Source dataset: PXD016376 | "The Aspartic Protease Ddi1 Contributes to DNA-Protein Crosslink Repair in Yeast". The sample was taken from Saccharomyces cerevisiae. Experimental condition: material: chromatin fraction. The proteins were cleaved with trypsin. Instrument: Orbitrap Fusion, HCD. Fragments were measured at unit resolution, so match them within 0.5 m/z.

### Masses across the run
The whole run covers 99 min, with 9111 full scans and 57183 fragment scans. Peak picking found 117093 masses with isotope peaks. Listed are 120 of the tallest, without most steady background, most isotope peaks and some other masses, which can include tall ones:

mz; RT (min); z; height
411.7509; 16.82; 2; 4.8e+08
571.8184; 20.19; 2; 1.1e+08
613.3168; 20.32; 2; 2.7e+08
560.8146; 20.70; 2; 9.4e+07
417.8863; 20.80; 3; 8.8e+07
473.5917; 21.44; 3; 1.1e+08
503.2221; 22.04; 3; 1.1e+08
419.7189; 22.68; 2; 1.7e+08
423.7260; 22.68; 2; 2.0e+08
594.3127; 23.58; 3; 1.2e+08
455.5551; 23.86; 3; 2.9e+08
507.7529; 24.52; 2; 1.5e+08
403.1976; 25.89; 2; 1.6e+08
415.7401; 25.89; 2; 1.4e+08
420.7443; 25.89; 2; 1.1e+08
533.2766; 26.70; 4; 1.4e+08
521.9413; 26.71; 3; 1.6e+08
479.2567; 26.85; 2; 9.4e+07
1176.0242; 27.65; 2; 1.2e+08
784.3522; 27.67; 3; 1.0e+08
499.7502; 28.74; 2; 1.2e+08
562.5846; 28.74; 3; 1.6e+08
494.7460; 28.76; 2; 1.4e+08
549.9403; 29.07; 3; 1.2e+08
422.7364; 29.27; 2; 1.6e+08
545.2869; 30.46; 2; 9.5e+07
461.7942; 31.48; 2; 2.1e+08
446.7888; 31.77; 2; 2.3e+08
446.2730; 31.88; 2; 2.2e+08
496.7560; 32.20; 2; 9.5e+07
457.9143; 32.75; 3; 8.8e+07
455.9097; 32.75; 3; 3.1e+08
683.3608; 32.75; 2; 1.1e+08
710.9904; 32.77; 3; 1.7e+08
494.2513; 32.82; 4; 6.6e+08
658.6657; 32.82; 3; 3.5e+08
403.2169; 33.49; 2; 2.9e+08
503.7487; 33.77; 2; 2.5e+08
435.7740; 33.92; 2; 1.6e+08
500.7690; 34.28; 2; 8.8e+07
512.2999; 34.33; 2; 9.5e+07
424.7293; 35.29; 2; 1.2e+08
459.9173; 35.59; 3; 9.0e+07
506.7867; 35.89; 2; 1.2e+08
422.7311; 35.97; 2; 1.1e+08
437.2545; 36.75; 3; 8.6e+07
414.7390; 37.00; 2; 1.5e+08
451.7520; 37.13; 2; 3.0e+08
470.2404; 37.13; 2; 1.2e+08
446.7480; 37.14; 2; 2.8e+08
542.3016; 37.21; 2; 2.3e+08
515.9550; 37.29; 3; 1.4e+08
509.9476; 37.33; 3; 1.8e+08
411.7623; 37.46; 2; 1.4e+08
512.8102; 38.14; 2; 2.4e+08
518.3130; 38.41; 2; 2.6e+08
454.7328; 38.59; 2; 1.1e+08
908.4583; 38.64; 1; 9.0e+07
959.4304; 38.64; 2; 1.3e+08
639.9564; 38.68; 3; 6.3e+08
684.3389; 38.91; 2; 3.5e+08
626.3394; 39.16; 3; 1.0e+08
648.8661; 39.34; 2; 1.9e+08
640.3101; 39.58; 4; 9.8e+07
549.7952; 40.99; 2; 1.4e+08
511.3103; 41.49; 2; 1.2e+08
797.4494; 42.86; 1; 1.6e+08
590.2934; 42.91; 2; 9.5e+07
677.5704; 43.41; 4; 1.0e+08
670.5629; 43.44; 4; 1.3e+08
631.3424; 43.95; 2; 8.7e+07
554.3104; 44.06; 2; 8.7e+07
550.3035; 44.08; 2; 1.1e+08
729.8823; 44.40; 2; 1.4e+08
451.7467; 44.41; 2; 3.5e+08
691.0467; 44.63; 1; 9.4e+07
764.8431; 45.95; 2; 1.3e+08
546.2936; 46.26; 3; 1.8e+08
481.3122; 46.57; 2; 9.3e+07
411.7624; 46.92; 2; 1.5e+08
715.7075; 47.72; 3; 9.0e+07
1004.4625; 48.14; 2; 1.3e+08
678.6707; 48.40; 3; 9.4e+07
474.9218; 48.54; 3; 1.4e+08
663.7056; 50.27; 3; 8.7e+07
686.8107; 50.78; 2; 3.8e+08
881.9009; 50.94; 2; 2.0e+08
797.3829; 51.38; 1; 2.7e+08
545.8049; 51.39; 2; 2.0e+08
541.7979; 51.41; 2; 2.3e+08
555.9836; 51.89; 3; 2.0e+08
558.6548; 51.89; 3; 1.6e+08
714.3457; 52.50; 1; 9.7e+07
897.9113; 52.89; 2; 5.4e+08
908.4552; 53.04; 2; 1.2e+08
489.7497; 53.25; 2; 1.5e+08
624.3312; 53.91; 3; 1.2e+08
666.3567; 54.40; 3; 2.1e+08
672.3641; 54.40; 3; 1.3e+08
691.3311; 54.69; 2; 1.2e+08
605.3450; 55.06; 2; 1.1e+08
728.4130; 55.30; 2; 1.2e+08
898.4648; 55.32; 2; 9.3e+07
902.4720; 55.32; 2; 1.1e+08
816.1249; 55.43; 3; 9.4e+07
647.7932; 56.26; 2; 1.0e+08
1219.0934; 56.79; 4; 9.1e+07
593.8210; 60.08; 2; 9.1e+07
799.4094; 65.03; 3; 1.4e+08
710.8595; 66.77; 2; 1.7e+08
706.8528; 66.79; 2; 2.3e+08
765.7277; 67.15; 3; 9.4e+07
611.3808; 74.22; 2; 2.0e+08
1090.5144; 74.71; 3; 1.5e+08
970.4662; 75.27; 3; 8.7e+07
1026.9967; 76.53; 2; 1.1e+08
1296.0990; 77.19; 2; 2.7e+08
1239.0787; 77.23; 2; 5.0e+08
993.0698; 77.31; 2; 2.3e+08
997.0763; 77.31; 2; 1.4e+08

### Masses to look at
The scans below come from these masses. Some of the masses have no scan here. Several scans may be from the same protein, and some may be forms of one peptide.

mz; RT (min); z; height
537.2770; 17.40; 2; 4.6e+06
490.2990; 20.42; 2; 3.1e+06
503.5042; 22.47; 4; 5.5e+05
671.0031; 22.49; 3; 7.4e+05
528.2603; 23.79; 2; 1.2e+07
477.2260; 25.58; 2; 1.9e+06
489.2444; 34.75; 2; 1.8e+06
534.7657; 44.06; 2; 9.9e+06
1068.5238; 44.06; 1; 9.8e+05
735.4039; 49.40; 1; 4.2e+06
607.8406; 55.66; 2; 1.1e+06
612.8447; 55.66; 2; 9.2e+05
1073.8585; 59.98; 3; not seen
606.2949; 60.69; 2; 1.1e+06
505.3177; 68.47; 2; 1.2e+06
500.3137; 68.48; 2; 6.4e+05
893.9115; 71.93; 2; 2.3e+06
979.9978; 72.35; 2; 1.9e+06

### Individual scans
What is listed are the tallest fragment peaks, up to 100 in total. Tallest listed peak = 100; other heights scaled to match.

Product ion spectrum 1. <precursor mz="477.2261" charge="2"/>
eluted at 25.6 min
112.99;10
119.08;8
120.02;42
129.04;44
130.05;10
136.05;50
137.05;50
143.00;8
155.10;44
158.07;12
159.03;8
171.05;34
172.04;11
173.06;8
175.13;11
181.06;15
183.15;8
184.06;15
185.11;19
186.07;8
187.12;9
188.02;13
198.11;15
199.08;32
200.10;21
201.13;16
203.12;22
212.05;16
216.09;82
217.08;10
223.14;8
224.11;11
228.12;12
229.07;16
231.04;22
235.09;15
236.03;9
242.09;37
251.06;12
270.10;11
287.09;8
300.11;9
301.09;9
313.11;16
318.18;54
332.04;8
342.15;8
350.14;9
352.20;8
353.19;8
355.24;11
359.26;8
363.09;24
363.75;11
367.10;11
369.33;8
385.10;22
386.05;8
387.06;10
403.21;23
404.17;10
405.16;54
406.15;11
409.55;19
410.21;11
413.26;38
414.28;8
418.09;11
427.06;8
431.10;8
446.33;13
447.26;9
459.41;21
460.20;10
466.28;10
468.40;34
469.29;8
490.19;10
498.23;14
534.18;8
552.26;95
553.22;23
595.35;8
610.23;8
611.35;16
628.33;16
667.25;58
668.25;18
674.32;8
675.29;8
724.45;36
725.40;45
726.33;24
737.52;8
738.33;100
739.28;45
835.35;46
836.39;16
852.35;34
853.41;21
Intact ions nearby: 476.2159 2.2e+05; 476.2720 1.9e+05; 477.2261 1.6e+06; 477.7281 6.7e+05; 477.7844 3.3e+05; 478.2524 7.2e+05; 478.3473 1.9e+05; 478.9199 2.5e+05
Candidates:
* TNADFSYK[+8.0142] (99%)
Protein: Protein RFS1 (RFS1, P38234)
Fragment matches: 738.33 y6, 552.26 y4, 216.09 b2, 667.25 y5, 405.16 y3, 318.18 y2, 137.05 y1-H2O, 136.05 immonium Y, 739.28 y6 isotope, 155.10 y1, 120.02 immonium F, 468.40 precursor-H2O++, 852.35 y7, 199.08 b2-NH3, 553.22 y4 isotope, 385.10 b4-NH3, 853.41 y7 isotope, 668.25 y5 isotope, 198.11 b2-H2O, 188.02 a2, 406.15 y3 isotope, 270.10 b3-NH3, 300.11 y2-H2O, 534.18 y4-H2O, 287.09 b3

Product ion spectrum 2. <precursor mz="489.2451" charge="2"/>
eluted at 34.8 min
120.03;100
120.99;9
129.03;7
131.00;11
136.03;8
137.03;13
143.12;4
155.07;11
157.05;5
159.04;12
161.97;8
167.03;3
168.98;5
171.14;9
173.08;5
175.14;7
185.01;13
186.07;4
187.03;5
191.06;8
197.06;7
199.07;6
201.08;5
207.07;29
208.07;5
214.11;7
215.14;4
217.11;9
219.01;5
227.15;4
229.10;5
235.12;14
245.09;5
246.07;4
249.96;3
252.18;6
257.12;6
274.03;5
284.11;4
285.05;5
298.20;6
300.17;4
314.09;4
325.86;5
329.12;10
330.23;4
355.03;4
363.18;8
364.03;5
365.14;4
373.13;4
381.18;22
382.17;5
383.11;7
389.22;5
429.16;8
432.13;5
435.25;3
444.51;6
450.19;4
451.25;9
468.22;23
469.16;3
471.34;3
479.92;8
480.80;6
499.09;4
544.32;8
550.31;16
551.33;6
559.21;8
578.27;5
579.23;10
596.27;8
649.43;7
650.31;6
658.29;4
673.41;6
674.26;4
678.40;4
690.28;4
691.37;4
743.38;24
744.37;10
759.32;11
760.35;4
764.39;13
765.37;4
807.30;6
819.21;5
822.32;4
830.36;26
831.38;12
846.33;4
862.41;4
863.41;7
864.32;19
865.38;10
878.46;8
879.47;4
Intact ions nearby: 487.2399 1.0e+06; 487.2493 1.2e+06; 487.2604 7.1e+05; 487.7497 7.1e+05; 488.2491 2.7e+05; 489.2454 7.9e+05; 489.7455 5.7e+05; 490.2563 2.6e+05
Candidates:
* FSFQSPEK[+8.0142] (99%)
Protein: Serine/threonine-protein kinase YPK1 (YPK1, P12688) (or a close relative)
Fragment matches: 207.07 a2, 830.36 y7, 743.38 y6, 468.22 y4, 381.18 y3, 235.12 b2, 137.03 y1-H2O, 831.38 y7 isotope, 155.07 y1, 744.37 y6 isotope, 579.23 b5-H2O or y5-NH3, 217.11 b2-H2O, 596.27 y5, 578.27 y5-H2O, 450.19 y4-H2O, 284.11 y2, 469.16 y4 isotope

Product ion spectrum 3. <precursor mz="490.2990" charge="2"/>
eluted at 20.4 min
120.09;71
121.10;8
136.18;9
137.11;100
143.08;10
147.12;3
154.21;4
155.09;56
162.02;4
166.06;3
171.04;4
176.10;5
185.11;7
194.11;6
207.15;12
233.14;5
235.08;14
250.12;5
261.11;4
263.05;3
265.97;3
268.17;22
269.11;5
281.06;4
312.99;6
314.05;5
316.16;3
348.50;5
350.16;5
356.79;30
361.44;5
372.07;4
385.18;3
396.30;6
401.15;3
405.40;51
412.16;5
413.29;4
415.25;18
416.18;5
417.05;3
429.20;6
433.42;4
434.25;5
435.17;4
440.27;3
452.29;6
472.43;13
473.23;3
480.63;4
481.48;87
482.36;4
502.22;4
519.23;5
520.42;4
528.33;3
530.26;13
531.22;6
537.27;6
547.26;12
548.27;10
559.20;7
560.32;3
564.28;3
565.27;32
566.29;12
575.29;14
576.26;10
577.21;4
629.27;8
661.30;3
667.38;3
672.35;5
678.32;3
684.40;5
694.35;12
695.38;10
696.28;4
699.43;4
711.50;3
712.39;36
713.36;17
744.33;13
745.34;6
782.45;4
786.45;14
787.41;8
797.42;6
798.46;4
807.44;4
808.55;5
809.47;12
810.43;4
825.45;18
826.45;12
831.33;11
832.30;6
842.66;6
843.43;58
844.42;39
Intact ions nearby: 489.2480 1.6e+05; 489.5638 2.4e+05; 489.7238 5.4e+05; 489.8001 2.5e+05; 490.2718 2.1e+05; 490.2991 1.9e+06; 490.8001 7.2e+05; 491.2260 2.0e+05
Candidates:
* K[+8.0142]GSGNIFIK[+8.0142] (99%)
Protein: Polyadenylate-binding protein, cytoplasmic and nuclear (PAB1, P04147)
Fragment matches: 137.11 y1-H2O, 481.48 precursor-H2O++, 120.09 immonium F, 843.43 y8, 155.09 y1, 844.42 y8 isotope, 712.39 b7, 565.27 b6, 356.79 b7++, 268.17 y2, 825.45 b8, 415.25 y3, 713.36 b7 isotope, 786.45 y7, 547.26 b6-H2O, 694.35 b7-H2O, 566.29 b6 isotope, 787.41 y7 isotope, 194.11 b2, 452.29 b5, 434.25 b5-H2O, 176.10 b2-H2O, 416.18 y3 isotope, 699.43 y6, 807.44 b8-H2O, 281.06 b3, 528.33 y4, 263.05 b3-H2O, 166.06 a2

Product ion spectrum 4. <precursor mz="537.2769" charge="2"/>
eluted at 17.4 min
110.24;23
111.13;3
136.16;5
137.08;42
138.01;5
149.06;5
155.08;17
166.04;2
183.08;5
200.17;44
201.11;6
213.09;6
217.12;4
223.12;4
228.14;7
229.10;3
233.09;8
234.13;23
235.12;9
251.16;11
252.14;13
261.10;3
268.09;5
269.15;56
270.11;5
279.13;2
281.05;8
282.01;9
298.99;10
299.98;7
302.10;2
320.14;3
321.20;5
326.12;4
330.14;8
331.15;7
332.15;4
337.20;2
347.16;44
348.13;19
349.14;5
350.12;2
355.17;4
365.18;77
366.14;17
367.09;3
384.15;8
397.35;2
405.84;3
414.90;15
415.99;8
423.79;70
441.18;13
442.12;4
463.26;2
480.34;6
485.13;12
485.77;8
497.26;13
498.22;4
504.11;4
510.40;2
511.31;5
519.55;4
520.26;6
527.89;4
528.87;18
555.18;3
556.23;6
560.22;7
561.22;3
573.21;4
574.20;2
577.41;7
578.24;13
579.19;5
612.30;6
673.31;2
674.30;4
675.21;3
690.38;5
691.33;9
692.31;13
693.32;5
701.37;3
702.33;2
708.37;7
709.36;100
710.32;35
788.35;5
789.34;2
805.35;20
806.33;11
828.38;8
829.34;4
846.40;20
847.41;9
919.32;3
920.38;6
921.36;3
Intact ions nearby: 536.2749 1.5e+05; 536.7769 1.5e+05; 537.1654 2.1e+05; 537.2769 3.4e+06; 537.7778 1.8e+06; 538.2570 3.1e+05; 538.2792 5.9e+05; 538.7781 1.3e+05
Candidates:
* NLHPDIDNK[+8.0142] (99%)
Protein: Polyadenylate-binding protein, cytoplasmic and nuclear (PAB1, P04147)
Fragment matches: 709.36 y6, 365.18 b3, 423.79 y7++, 269.15 y2, 347.16 b3-H2O, 200.17 a2, 137.08 y1-H2O, 710.32 y6 isotope, 846.40 y7, 805.35 b7, 155.08 y1, 497.26 y4, 252.14 y2-NH3, 692.31 y6-NH3, 251.16 y2-H2O, 806.33 b7 isotope, 847.41 y7 isotope, 691.33 y6-H2O, 384.15 y3, 828.38 y7-H2O, 577.41 b5, 560.22 b5-NH3, 228.14 b2, 612.30 y5, 693.32 y6-NH3 isotope, 690.38 b6, 788.35 b7-NH3, 498.22 y4 isotope, 561.22 b5-NH3 isotope, 919.32 b8, 337.20 a3, 789.34 b7-NH3 isotope, 673.31 b6-NH3

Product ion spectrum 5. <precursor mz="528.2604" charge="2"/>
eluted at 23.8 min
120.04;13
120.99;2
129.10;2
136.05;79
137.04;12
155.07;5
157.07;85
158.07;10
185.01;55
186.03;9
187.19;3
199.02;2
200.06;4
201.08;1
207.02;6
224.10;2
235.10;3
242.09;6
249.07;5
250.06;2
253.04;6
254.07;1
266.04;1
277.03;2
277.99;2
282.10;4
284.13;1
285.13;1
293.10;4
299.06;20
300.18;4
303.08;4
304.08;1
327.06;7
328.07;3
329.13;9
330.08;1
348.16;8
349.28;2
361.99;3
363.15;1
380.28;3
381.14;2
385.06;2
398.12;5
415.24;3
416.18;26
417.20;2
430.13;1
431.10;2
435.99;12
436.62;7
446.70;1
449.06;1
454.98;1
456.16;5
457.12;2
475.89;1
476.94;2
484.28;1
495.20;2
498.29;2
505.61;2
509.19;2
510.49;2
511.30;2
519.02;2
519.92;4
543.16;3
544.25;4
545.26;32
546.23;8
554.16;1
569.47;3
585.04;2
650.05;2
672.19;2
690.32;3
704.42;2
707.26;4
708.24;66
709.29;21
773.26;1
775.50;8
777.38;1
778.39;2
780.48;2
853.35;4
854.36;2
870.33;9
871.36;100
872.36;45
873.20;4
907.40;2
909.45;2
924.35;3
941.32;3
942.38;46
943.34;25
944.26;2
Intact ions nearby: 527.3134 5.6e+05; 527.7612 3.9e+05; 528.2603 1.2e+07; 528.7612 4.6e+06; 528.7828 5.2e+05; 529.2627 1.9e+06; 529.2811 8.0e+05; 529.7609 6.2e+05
Candidates:
* LAYYESSSK[+8.0142] (99%)
Protein: Probable circularly permuted 1,3-beta-glucanase YJL171C (TOH1, P46992)
Fragment matches: 871.36 y7, 157.07 a2, 136.05 immonium Y, 708.24 y6, 185.01 b2, 942.38 y8, 872.36 y7 isotope, 545.26 y5, 416.18 y4, 943.34 y8 isotope, 435.99 y7++, 329.13 y3, 348.16 b3, 546.23 y5 isotope, 242.09 y2, 155.07 y1, 398.12 y4-H2O, 853.35 y7-H2O, 924.35 y8-H2O, 690.32 y6-H2O, 511.30 b4, 224.10 y2-H2O, 417.20 y4 isotope

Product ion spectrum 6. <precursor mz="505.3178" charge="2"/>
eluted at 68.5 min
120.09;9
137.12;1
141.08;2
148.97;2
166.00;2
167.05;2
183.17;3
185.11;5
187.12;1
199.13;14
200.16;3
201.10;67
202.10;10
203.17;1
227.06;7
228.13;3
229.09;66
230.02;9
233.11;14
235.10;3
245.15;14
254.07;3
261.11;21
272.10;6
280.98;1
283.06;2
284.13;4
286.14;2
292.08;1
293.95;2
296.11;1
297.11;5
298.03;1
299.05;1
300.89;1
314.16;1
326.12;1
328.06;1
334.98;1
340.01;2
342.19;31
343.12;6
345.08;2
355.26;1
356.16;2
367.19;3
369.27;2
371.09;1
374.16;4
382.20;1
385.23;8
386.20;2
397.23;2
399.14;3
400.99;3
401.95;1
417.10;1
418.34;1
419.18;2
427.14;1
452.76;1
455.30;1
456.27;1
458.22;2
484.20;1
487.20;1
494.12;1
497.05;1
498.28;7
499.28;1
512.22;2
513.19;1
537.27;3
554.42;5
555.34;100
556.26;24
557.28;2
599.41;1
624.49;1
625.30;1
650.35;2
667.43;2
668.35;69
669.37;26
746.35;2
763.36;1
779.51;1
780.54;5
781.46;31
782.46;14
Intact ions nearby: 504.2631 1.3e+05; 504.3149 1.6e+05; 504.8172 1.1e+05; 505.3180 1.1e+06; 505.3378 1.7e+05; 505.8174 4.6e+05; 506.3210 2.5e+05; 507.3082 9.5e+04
Candidates:
* DLLIGLLSR[+10.0083] (99%)
Protein: Serine/threonine-protein kinase YPK1 (YPK1, P12688) (or a close relative)
Fragment matches: 555.34 y5, 668.35 y6, 201.10 a2, 229.09 b2, 342.19 b3, 781.46 y7, 669.37 y6 isotope, 556.26 y5 isotope, 782.46 y7 isotope, 385.23 y3, 498.28 y4, 272.10 y2, 185.11 y1, 537.27 y5-H2O, 254.07 y2-H2O, 367.19 y3-H2O, 167.05 y1-H2O, 386.20 y3 isotope, 499.28 y4 isotope

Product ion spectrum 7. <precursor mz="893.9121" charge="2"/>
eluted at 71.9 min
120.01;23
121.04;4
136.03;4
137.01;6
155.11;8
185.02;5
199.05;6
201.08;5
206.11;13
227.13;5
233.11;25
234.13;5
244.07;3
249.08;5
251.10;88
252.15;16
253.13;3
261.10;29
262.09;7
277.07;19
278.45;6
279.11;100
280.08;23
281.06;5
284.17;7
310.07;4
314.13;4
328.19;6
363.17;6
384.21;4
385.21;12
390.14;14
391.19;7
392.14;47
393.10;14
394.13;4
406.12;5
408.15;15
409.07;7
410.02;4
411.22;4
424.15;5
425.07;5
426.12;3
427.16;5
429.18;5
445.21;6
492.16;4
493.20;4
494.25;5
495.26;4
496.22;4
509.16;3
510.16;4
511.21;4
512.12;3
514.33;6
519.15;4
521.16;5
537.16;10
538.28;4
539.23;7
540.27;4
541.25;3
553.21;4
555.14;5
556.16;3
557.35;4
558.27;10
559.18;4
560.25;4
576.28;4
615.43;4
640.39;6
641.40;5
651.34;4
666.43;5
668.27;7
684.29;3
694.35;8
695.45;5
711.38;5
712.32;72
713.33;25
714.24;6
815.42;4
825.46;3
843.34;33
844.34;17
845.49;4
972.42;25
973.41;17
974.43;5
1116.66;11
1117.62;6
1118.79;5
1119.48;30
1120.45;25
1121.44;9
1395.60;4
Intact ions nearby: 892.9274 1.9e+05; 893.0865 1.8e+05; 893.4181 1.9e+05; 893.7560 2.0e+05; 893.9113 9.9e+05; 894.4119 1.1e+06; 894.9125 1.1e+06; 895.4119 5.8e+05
Candidates:
* MFLFEFEMPTETEK[+8.0142] (99%)
Protein: Probable circularly permuted 1,3-beta-glucanase YJL171C (TOH1, P46992)
Fragment matches: 279.11 b2, 251.10 a2, 712.32 y6, 392.14 b3, 843.34 y7, 1119.48 y9, 261.10 b2-H2O, 1120.45 y9 isotope, 972.42 y8, 713.33 y6 isotope, 120.01 immonium F, 844.34 y7 isotope, 973.41 y8 isotope, 393.10 b3 isotope, 385.21 y3, 694.35 y6-H2O, 155.11 y1, 284.17 y2, 539.23 b4, 668.27 b5, 514.33 y4, 521.16 b4-H2O, 511.21 a4, 1395.60 y11, 496.22 y4-H2O, 815.42 b6, 825.46 y7-H2O

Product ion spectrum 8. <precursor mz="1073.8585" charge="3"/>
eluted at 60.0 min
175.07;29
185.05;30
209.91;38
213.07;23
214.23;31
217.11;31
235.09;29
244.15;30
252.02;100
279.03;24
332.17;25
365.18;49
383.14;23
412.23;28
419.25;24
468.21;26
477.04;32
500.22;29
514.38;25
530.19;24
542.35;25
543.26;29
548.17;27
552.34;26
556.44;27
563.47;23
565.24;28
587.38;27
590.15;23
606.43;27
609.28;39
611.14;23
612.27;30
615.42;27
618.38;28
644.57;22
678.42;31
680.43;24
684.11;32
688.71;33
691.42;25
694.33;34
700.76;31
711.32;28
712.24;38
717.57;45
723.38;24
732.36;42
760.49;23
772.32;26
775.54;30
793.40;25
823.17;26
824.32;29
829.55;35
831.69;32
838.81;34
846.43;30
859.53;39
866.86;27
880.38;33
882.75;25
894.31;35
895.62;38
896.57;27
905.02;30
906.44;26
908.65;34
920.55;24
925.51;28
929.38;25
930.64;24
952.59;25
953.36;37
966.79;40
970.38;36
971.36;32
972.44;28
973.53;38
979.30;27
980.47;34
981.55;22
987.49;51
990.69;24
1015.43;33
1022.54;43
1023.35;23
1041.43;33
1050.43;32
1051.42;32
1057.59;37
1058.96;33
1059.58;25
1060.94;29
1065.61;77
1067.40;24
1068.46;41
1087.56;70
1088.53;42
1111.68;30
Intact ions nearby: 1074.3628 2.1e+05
Candidates:
* NHLYSTFHTFQGIEDLGTGIQSYGYITR as its M+1 isotope (99%)
Protein: Probable circularly permuted 1,3-beta-glucanase YJL171C (TOH1, P46992)
Fragment matches: 252.02 b2, 987.49 y8, 365.18 b3, 717.57 b12++, 609.28 y5, 859.53 y7, 838.81 b14++, 235.09 b2-NH3, 175.07 y1, 500.22 a4, 552.34 y4, 772.32 y6 or y14++, 952.59 b16++, 1059.58 y19++

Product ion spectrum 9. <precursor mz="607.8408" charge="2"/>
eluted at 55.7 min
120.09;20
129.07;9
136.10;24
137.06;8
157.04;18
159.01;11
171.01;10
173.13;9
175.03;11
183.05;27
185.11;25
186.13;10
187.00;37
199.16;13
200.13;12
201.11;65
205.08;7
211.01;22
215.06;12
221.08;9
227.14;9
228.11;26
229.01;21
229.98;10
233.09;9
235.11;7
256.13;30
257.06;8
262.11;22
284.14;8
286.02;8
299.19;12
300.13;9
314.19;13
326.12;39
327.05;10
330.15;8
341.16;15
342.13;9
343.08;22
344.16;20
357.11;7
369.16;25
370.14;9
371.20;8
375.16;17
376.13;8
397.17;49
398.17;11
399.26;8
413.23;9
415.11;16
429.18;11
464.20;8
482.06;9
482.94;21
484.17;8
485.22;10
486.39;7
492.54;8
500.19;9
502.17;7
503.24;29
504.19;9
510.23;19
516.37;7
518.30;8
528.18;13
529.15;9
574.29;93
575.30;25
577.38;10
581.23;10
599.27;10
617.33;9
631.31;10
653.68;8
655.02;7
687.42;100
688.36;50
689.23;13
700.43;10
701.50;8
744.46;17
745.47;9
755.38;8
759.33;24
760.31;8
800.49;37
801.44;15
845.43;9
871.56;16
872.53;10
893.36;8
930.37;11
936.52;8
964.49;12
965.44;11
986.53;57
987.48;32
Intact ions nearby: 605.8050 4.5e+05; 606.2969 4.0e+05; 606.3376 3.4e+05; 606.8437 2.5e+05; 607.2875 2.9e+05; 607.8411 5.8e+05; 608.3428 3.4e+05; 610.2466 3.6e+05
Candidates:
* EVDALIAQLSR (99%)
Protein: Serine/threonine-protein kinase YPK1 (YPK1, P12688)
Fragment matches: 687.42 y6, 574.29 y5, 201.11 a2, 986.53 y9, 688.36 y6 isotope, 397.17 b4-H2O, 326.12 b3-H2O, 800.49 y7, 987.48 y9 isotope, 503.24 y4, 575.30 y5 isotope, 262.11 y2, 211.01 b2-H2O, 510.23 b5-H2O, 157.04 y1-H2O, 375.16 y3, 871.56 y8, 415.11 b4, 801.44 y7 isotope, 528.18 b5, 175.03 y1, 398.17 b4-H2O isotope, 872.53 y8 isotope, 504.19 y4 isotope, 936.52 b9-NH3, 357.11 y3-H2O

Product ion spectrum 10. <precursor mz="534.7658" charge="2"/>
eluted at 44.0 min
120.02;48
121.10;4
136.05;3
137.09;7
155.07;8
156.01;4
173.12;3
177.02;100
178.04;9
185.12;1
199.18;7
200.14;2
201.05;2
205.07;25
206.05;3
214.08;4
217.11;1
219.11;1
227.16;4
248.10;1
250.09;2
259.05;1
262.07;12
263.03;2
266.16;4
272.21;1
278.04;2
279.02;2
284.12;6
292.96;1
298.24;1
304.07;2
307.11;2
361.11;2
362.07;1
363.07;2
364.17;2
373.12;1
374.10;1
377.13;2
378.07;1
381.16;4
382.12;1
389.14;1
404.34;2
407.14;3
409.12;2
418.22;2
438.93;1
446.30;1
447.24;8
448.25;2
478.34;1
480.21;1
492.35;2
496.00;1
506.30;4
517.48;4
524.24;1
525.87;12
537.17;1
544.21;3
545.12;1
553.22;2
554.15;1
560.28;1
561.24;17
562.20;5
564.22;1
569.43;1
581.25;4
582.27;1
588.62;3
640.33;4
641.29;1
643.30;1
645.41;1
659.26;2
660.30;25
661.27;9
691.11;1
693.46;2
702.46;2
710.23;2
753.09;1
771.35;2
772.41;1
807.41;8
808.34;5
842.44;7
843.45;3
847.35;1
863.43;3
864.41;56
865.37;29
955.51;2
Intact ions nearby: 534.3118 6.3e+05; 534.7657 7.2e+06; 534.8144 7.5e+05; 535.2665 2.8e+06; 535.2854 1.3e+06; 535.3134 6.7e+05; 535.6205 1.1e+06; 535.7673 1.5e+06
Candidates:
* GFGFVNYEK[+8.0142] (99%)
Protein: Polyadenylate-binding protein, cytoplasmic and nuclear (PAB1, P04147)
Fragment matches: 177.02 a2, 864.41 y7, 120.02 immonium F, 865.37 y7 isotope, 205.07 b2, 660.30 y5, 561.24 y4, 525.87 precursor-H2O++, 262.07 b3, 661.27 y5 isotope, 807.41 y6, 447.24 y3, 155.07 y1, 137.09 y1-H2O, 284.12 y2, 562.20 y4 isotope, 808.34 y6 isotope, 381.16 a4, 266.16 y2-H2O, 506.30 y8++, 544.21 y4-NH3, 136.05 immonium Y, 448.25 y3 isotope, 545.12 y4-NH3 isotope

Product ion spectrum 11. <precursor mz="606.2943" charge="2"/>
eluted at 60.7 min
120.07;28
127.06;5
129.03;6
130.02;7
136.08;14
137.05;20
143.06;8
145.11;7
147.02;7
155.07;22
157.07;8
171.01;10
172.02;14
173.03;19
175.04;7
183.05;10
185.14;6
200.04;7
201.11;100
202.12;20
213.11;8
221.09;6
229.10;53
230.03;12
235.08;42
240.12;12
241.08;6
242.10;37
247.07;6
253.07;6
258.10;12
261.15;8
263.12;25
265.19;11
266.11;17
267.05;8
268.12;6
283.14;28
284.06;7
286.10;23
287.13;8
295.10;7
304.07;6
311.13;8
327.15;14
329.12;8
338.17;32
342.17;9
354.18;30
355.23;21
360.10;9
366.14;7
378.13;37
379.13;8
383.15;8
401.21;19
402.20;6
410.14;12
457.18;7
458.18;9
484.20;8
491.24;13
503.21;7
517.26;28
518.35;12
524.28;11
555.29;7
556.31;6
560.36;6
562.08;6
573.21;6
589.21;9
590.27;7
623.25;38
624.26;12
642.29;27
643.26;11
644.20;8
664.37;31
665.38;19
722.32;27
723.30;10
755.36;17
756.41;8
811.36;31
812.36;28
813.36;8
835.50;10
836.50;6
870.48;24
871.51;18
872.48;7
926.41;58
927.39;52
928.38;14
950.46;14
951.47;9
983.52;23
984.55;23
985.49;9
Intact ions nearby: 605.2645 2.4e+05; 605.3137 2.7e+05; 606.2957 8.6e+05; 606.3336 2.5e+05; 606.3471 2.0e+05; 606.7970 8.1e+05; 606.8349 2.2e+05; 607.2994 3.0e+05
Candidates:
* DGLDFFYAQK[+8.0142] (99%)
Protein: 60S ribosomal export protein NMD3 (NMD3, P38861)
Fragment matches: 926.41 y7, 811.36 y6, 664.37 y5, 354.18 y3, 283.14 y2, 120.07 immonium F, 517.26 y4, 286.10 b3, 155.07 y1, 137.05 y1-H2O, 173.03 b2, 401.21 b4, 266.11 y2-NH3, 136.08 immonium Y, 518.35 y4 isotope, 258.10 a3, 265.19 y2-H2O, 383.15 b4-H2O, 145.11 a2, 402.20 b4 isotope

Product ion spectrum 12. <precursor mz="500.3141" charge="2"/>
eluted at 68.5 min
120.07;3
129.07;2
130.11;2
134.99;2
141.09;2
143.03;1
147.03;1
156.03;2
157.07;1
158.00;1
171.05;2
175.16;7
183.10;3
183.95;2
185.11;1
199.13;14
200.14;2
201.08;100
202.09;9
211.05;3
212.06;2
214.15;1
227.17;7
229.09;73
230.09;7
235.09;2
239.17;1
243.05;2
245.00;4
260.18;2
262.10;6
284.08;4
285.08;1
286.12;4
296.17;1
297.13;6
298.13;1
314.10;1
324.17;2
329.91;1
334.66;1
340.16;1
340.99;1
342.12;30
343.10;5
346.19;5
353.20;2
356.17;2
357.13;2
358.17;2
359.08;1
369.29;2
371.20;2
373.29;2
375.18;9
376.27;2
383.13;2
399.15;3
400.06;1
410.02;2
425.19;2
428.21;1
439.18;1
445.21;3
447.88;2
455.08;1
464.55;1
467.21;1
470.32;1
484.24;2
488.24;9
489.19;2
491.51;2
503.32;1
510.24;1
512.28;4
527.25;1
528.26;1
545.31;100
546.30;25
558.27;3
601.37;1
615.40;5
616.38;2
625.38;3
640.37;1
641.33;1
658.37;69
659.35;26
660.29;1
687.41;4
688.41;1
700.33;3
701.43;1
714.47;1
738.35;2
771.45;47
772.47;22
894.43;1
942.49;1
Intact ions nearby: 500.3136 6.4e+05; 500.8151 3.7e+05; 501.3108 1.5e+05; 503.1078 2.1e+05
Compared with scan 6, this peptide measures about 10.01 Da lighter. Recurring here: scan 6's b2 and b3. Moved by the same mass: scan 6's y1 to 175.16, y2 to 262.10, y3 to 375.18, y4 to 488.24, y5 to 545.31.
Candidates:
* DLLIGLLSR (99%)
Protein: Serine/threonine-protein kinase YPK1 (YPK1, P12688) (or a close relative)
Fragment matches: 545.31 y5, 201.08 a2, 229.09 b2, 658.37 y6, 771.45 y7, 342.12 b3, 659.35 y6 isotope, 546.30 y5 isotope, 772.47 y7 isotope, 488.24 y4, 375.18 y3, 175.16 y1, 262.10 y2, 512.28 b5, 625.38 b6, 211.05 b2-H2O, 358.17 y3-NH3, 484.24 a5, 738.35 b7, 489.19 y4 isotope, 376.27 y3 isotope

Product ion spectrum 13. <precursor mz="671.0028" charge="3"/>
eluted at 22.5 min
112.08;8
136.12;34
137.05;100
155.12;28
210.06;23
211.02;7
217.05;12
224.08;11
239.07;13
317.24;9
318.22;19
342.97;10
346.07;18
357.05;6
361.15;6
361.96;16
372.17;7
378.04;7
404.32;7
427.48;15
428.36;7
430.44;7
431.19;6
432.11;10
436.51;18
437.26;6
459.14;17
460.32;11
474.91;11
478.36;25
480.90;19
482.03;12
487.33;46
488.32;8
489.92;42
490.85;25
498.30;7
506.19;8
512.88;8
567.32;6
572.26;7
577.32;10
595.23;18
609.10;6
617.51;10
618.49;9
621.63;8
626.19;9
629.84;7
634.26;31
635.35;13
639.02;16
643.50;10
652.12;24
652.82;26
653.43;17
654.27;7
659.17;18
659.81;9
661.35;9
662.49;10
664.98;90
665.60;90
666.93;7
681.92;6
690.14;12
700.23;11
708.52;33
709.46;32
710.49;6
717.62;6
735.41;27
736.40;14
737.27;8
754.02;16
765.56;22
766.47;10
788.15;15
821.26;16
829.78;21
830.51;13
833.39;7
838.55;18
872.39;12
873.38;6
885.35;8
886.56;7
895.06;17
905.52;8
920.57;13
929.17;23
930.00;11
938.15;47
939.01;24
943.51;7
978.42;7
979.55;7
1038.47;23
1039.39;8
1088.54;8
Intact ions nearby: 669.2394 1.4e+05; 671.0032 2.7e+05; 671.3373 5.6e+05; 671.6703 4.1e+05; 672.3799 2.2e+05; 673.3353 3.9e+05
Candidates:
* K[+8.0142]SEELISQDTHTGASTYK[+8.0142] (99%)
Protein: 60S ribosomal export protein NMD3 (NMD3, P38861)
Fragment matches: 137.05 y1-H2O, 664.98 precursor-H2O+++, 938.15 y17++, 487.33 y9++, 136.12 immonium Y, 708.52 b6 or y13++, 634.26 y6, 155.12 y1, 735.41 y7, 929.17 b17++ or y17-H2O++, 1038.47 b9, 765.56 y14++, 318.22 y2, 838.55 b16-H2O++, 595.23 b5, 639.02 b11++, 736.40 y7 isotope, 635.35 y6 isotope, 872.39 y8, 224.08 b2, 577.32 y5, 1039.39 b9 isotope, 506.19 y4, 905.52 b8-H2O, 1088.54 y10, 629.84 b11-H2O++, 567.32 a5, 873.38 y8 isotope

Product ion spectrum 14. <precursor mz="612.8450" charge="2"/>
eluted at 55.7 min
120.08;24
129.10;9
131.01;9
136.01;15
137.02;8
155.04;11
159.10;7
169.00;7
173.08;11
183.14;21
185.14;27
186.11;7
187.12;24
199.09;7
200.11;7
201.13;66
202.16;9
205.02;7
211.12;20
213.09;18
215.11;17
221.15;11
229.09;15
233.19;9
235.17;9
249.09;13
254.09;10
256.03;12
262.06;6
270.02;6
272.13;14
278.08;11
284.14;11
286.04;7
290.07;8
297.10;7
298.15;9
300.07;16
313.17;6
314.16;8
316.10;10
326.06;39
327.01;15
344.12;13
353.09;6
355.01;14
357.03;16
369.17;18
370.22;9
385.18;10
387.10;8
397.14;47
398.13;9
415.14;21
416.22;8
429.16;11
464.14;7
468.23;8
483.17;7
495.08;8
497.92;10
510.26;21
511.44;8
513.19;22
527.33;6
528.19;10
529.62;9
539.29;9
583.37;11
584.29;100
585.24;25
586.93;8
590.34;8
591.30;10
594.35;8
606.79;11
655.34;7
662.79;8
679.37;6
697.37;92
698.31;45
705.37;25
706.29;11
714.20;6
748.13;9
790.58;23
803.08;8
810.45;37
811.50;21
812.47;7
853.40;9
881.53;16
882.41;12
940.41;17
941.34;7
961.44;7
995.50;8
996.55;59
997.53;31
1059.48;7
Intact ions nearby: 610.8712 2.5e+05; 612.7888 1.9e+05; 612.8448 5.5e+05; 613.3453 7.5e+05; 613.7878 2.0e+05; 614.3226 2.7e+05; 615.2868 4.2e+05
Relative to scan 9, the neutral mass is about 10.01 Da heavier. The peaks in common include that scan's b4 and b5. Moved by the same mass: scan 9's y1 to 185.14, y2 to 272.13, y3 to 385.18, y4 to 513.19, y5 to 584.29.
Candidates:
* EVDALIAQLSR[+10.0083] (99%)
Protein: Serine/threonine-protein kinase YPK1 (YPK1, P12688)
Fragment matches: 584.29 y5, 697.37 y6, 201.13 a2, 996.55 y9, 397.14 b4-H2O, 698.31 y6 isotope, 326.06 b3-H2O, 810.45 y7, 997.53 y9 isotope, 185.14 y1, 585.24 y5 isotope, 513.19 y4, 510.26 b5-H2O, 811.50 y7 isotope, 415.14 b4, 211.12 b2-H2O, 881.53 y8, 229.09 b2, 272.13 y2, 344.12 b3, 882.41 y8 isotope, 385.18 y3, 528.19 b5, 254.09 y2-H2O, 316.10 a3, 398.13 b4-H2O isotope, 511.44 b5-H2O isotope, 387.10 a4, 416.22 b4 isotope, 679.37 y6-H2O

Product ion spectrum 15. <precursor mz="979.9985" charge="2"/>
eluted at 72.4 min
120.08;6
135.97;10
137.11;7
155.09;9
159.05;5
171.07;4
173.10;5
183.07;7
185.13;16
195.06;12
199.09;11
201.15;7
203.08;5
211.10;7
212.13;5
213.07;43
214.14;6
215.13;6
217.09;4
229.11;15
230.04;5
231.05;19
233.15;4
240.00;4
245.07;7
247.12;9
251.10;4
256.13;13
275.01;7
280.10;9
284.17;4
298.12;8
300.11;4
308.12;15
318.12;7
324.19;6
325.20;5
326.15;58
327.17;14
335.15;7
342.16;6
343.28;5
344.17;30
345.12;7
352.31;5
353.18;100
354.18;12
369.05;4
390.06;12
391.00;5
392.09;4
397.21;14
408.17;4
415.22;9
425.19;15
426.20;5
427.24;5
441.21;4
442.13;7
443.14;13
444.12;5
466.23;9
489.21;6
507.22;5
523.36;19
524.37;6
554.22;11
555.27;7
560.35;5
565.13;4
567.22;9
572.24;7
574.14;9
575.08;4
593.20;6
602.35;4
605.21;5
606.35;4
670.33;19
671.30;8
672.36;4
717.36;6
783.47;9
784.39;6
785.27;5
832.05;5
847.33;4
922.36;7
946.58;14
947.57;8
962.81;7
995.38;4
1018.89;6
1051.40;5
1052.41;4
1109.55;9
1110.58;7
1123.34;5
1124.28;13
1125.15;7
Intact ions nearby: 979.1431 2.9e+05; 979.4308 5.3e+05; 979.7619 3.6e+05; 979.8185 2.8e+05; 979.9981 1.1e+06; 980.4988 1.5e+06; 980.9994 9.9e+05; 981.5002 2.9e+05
Candidates:
* ETLVEYDYYLFGIPTK[+8.0142] (99%)
Protein: Protein RFS1 (RFS1, P38234)
Fragment matches: 353.18 y3, 326.15 b3-H2O, 213.07 b2-H2O, 344.17 b3, 231.05 b2, 670.33 y6, 523.36 y5, 425.19 b4-H2O, 946.58 y8, 443.14 b4, 256.13 y2, 354.18 y3 isotope, 554.22 b5-H2O, 135.97 immonium Y, 155.09 y1, 1109.55 y9, 783.47 y7, 466.23 y4, 415.22 a4, 947.57 y8 isotope, 671.30 y6 isotope, 335.15 y3-H2O, 572.24 b5, 1110.58 y9 isotope, 120.08 immonium F, 524.37 y5 isotope, 717.36 b6-H2O, 203.08 a2, 995.38 b8-H2O

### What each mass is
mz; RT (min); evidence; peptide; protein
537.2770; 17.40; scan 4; NLHPDIDNK[+8.0142]; PAB1
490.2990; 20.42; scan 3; K[+8.0142]GSGNIFIK[+8.0142]; PAB1
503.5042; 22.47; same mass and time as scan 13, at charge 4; K[+8.0142]SEELISQDTHTGASTYK[+8.0142]; NMD3
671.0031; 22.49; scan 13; K[+8.0142]SEELISQDTHTGASTYK[+8.0142]; NMD3
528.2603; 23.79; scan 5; LAYYESSSK[+8.0142]; TOH1
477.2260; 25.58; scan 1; TNADFSYK[+8.0142]; RFS1
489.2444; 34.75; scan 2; FSFQSPEK[+8.0142]; YPK1 (or a close relative)
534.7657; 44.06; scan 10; GFGFVNYEK[+8.0142]; PAB1
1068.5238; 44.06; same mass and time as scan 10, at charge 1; GFGFVNYEK[+8.0142]; PAB1
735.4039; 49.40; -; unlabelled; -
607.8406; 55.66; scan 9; EVDALIAQLSR; YPK1
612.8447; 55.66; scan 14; EVDALIAQLSR[+10.0083]; YPK1
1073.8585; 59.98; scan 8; NHLYSTFHTFQGIEDLGTGIQSYGYITR as its M+1 isotope; TOH1
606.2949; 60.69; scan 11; DGLDFFYAQK[+8.0142]; NMD3
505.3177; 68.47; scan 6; DLLIGLLSR[+10.0083]; YPK1 (or a close relative)
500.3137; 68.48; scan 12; DLLIGLLSR; YPK1 (or a close relative)
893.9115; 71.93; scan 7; MFLFEFEMPTETEK[+8.0142]; TOH1
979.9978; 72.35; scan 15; ETLVEYDYYLFGIPTK[+8.0142]; RFS1

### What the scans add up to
- Scans 1 and 15: 2 peptides of Protein RFS1 (RFS1, P38234). These scans cover residues 61-68 and 73-88 of its 210 residues.
- Scans 2, 6, 9, 12 and 14: 3 peptides of Serine/threonine-protein kinase YPK1 (YPK1, P12688). These scans cover residues 161-171, 412-419 and 574-582 of its 680 residues. 2 of the peptides could also come from a close relative.
- Scans 3, 4 and 10: 3 peptides of Polyadenylate-binding protein, cytoplasmic and nuclear (PAB1, P04147). These scans cover residues 123-140 and 260-268 of its 577 residues.
- Scans 5, 7 and 8: 3 peptides of Probable circularly permuted 1,3-beta-glucanase YJL171C (TOH1, P46992). These scans cover residues 110-118, 205-218 and 272-299 of its 396 residues.
- Scans 11 and 13: 2 peptides of 60S ribosomal export protein NMD3 (NMD3, P38861). These scans cover residues 195-204 and 224-241 of its 518 residues.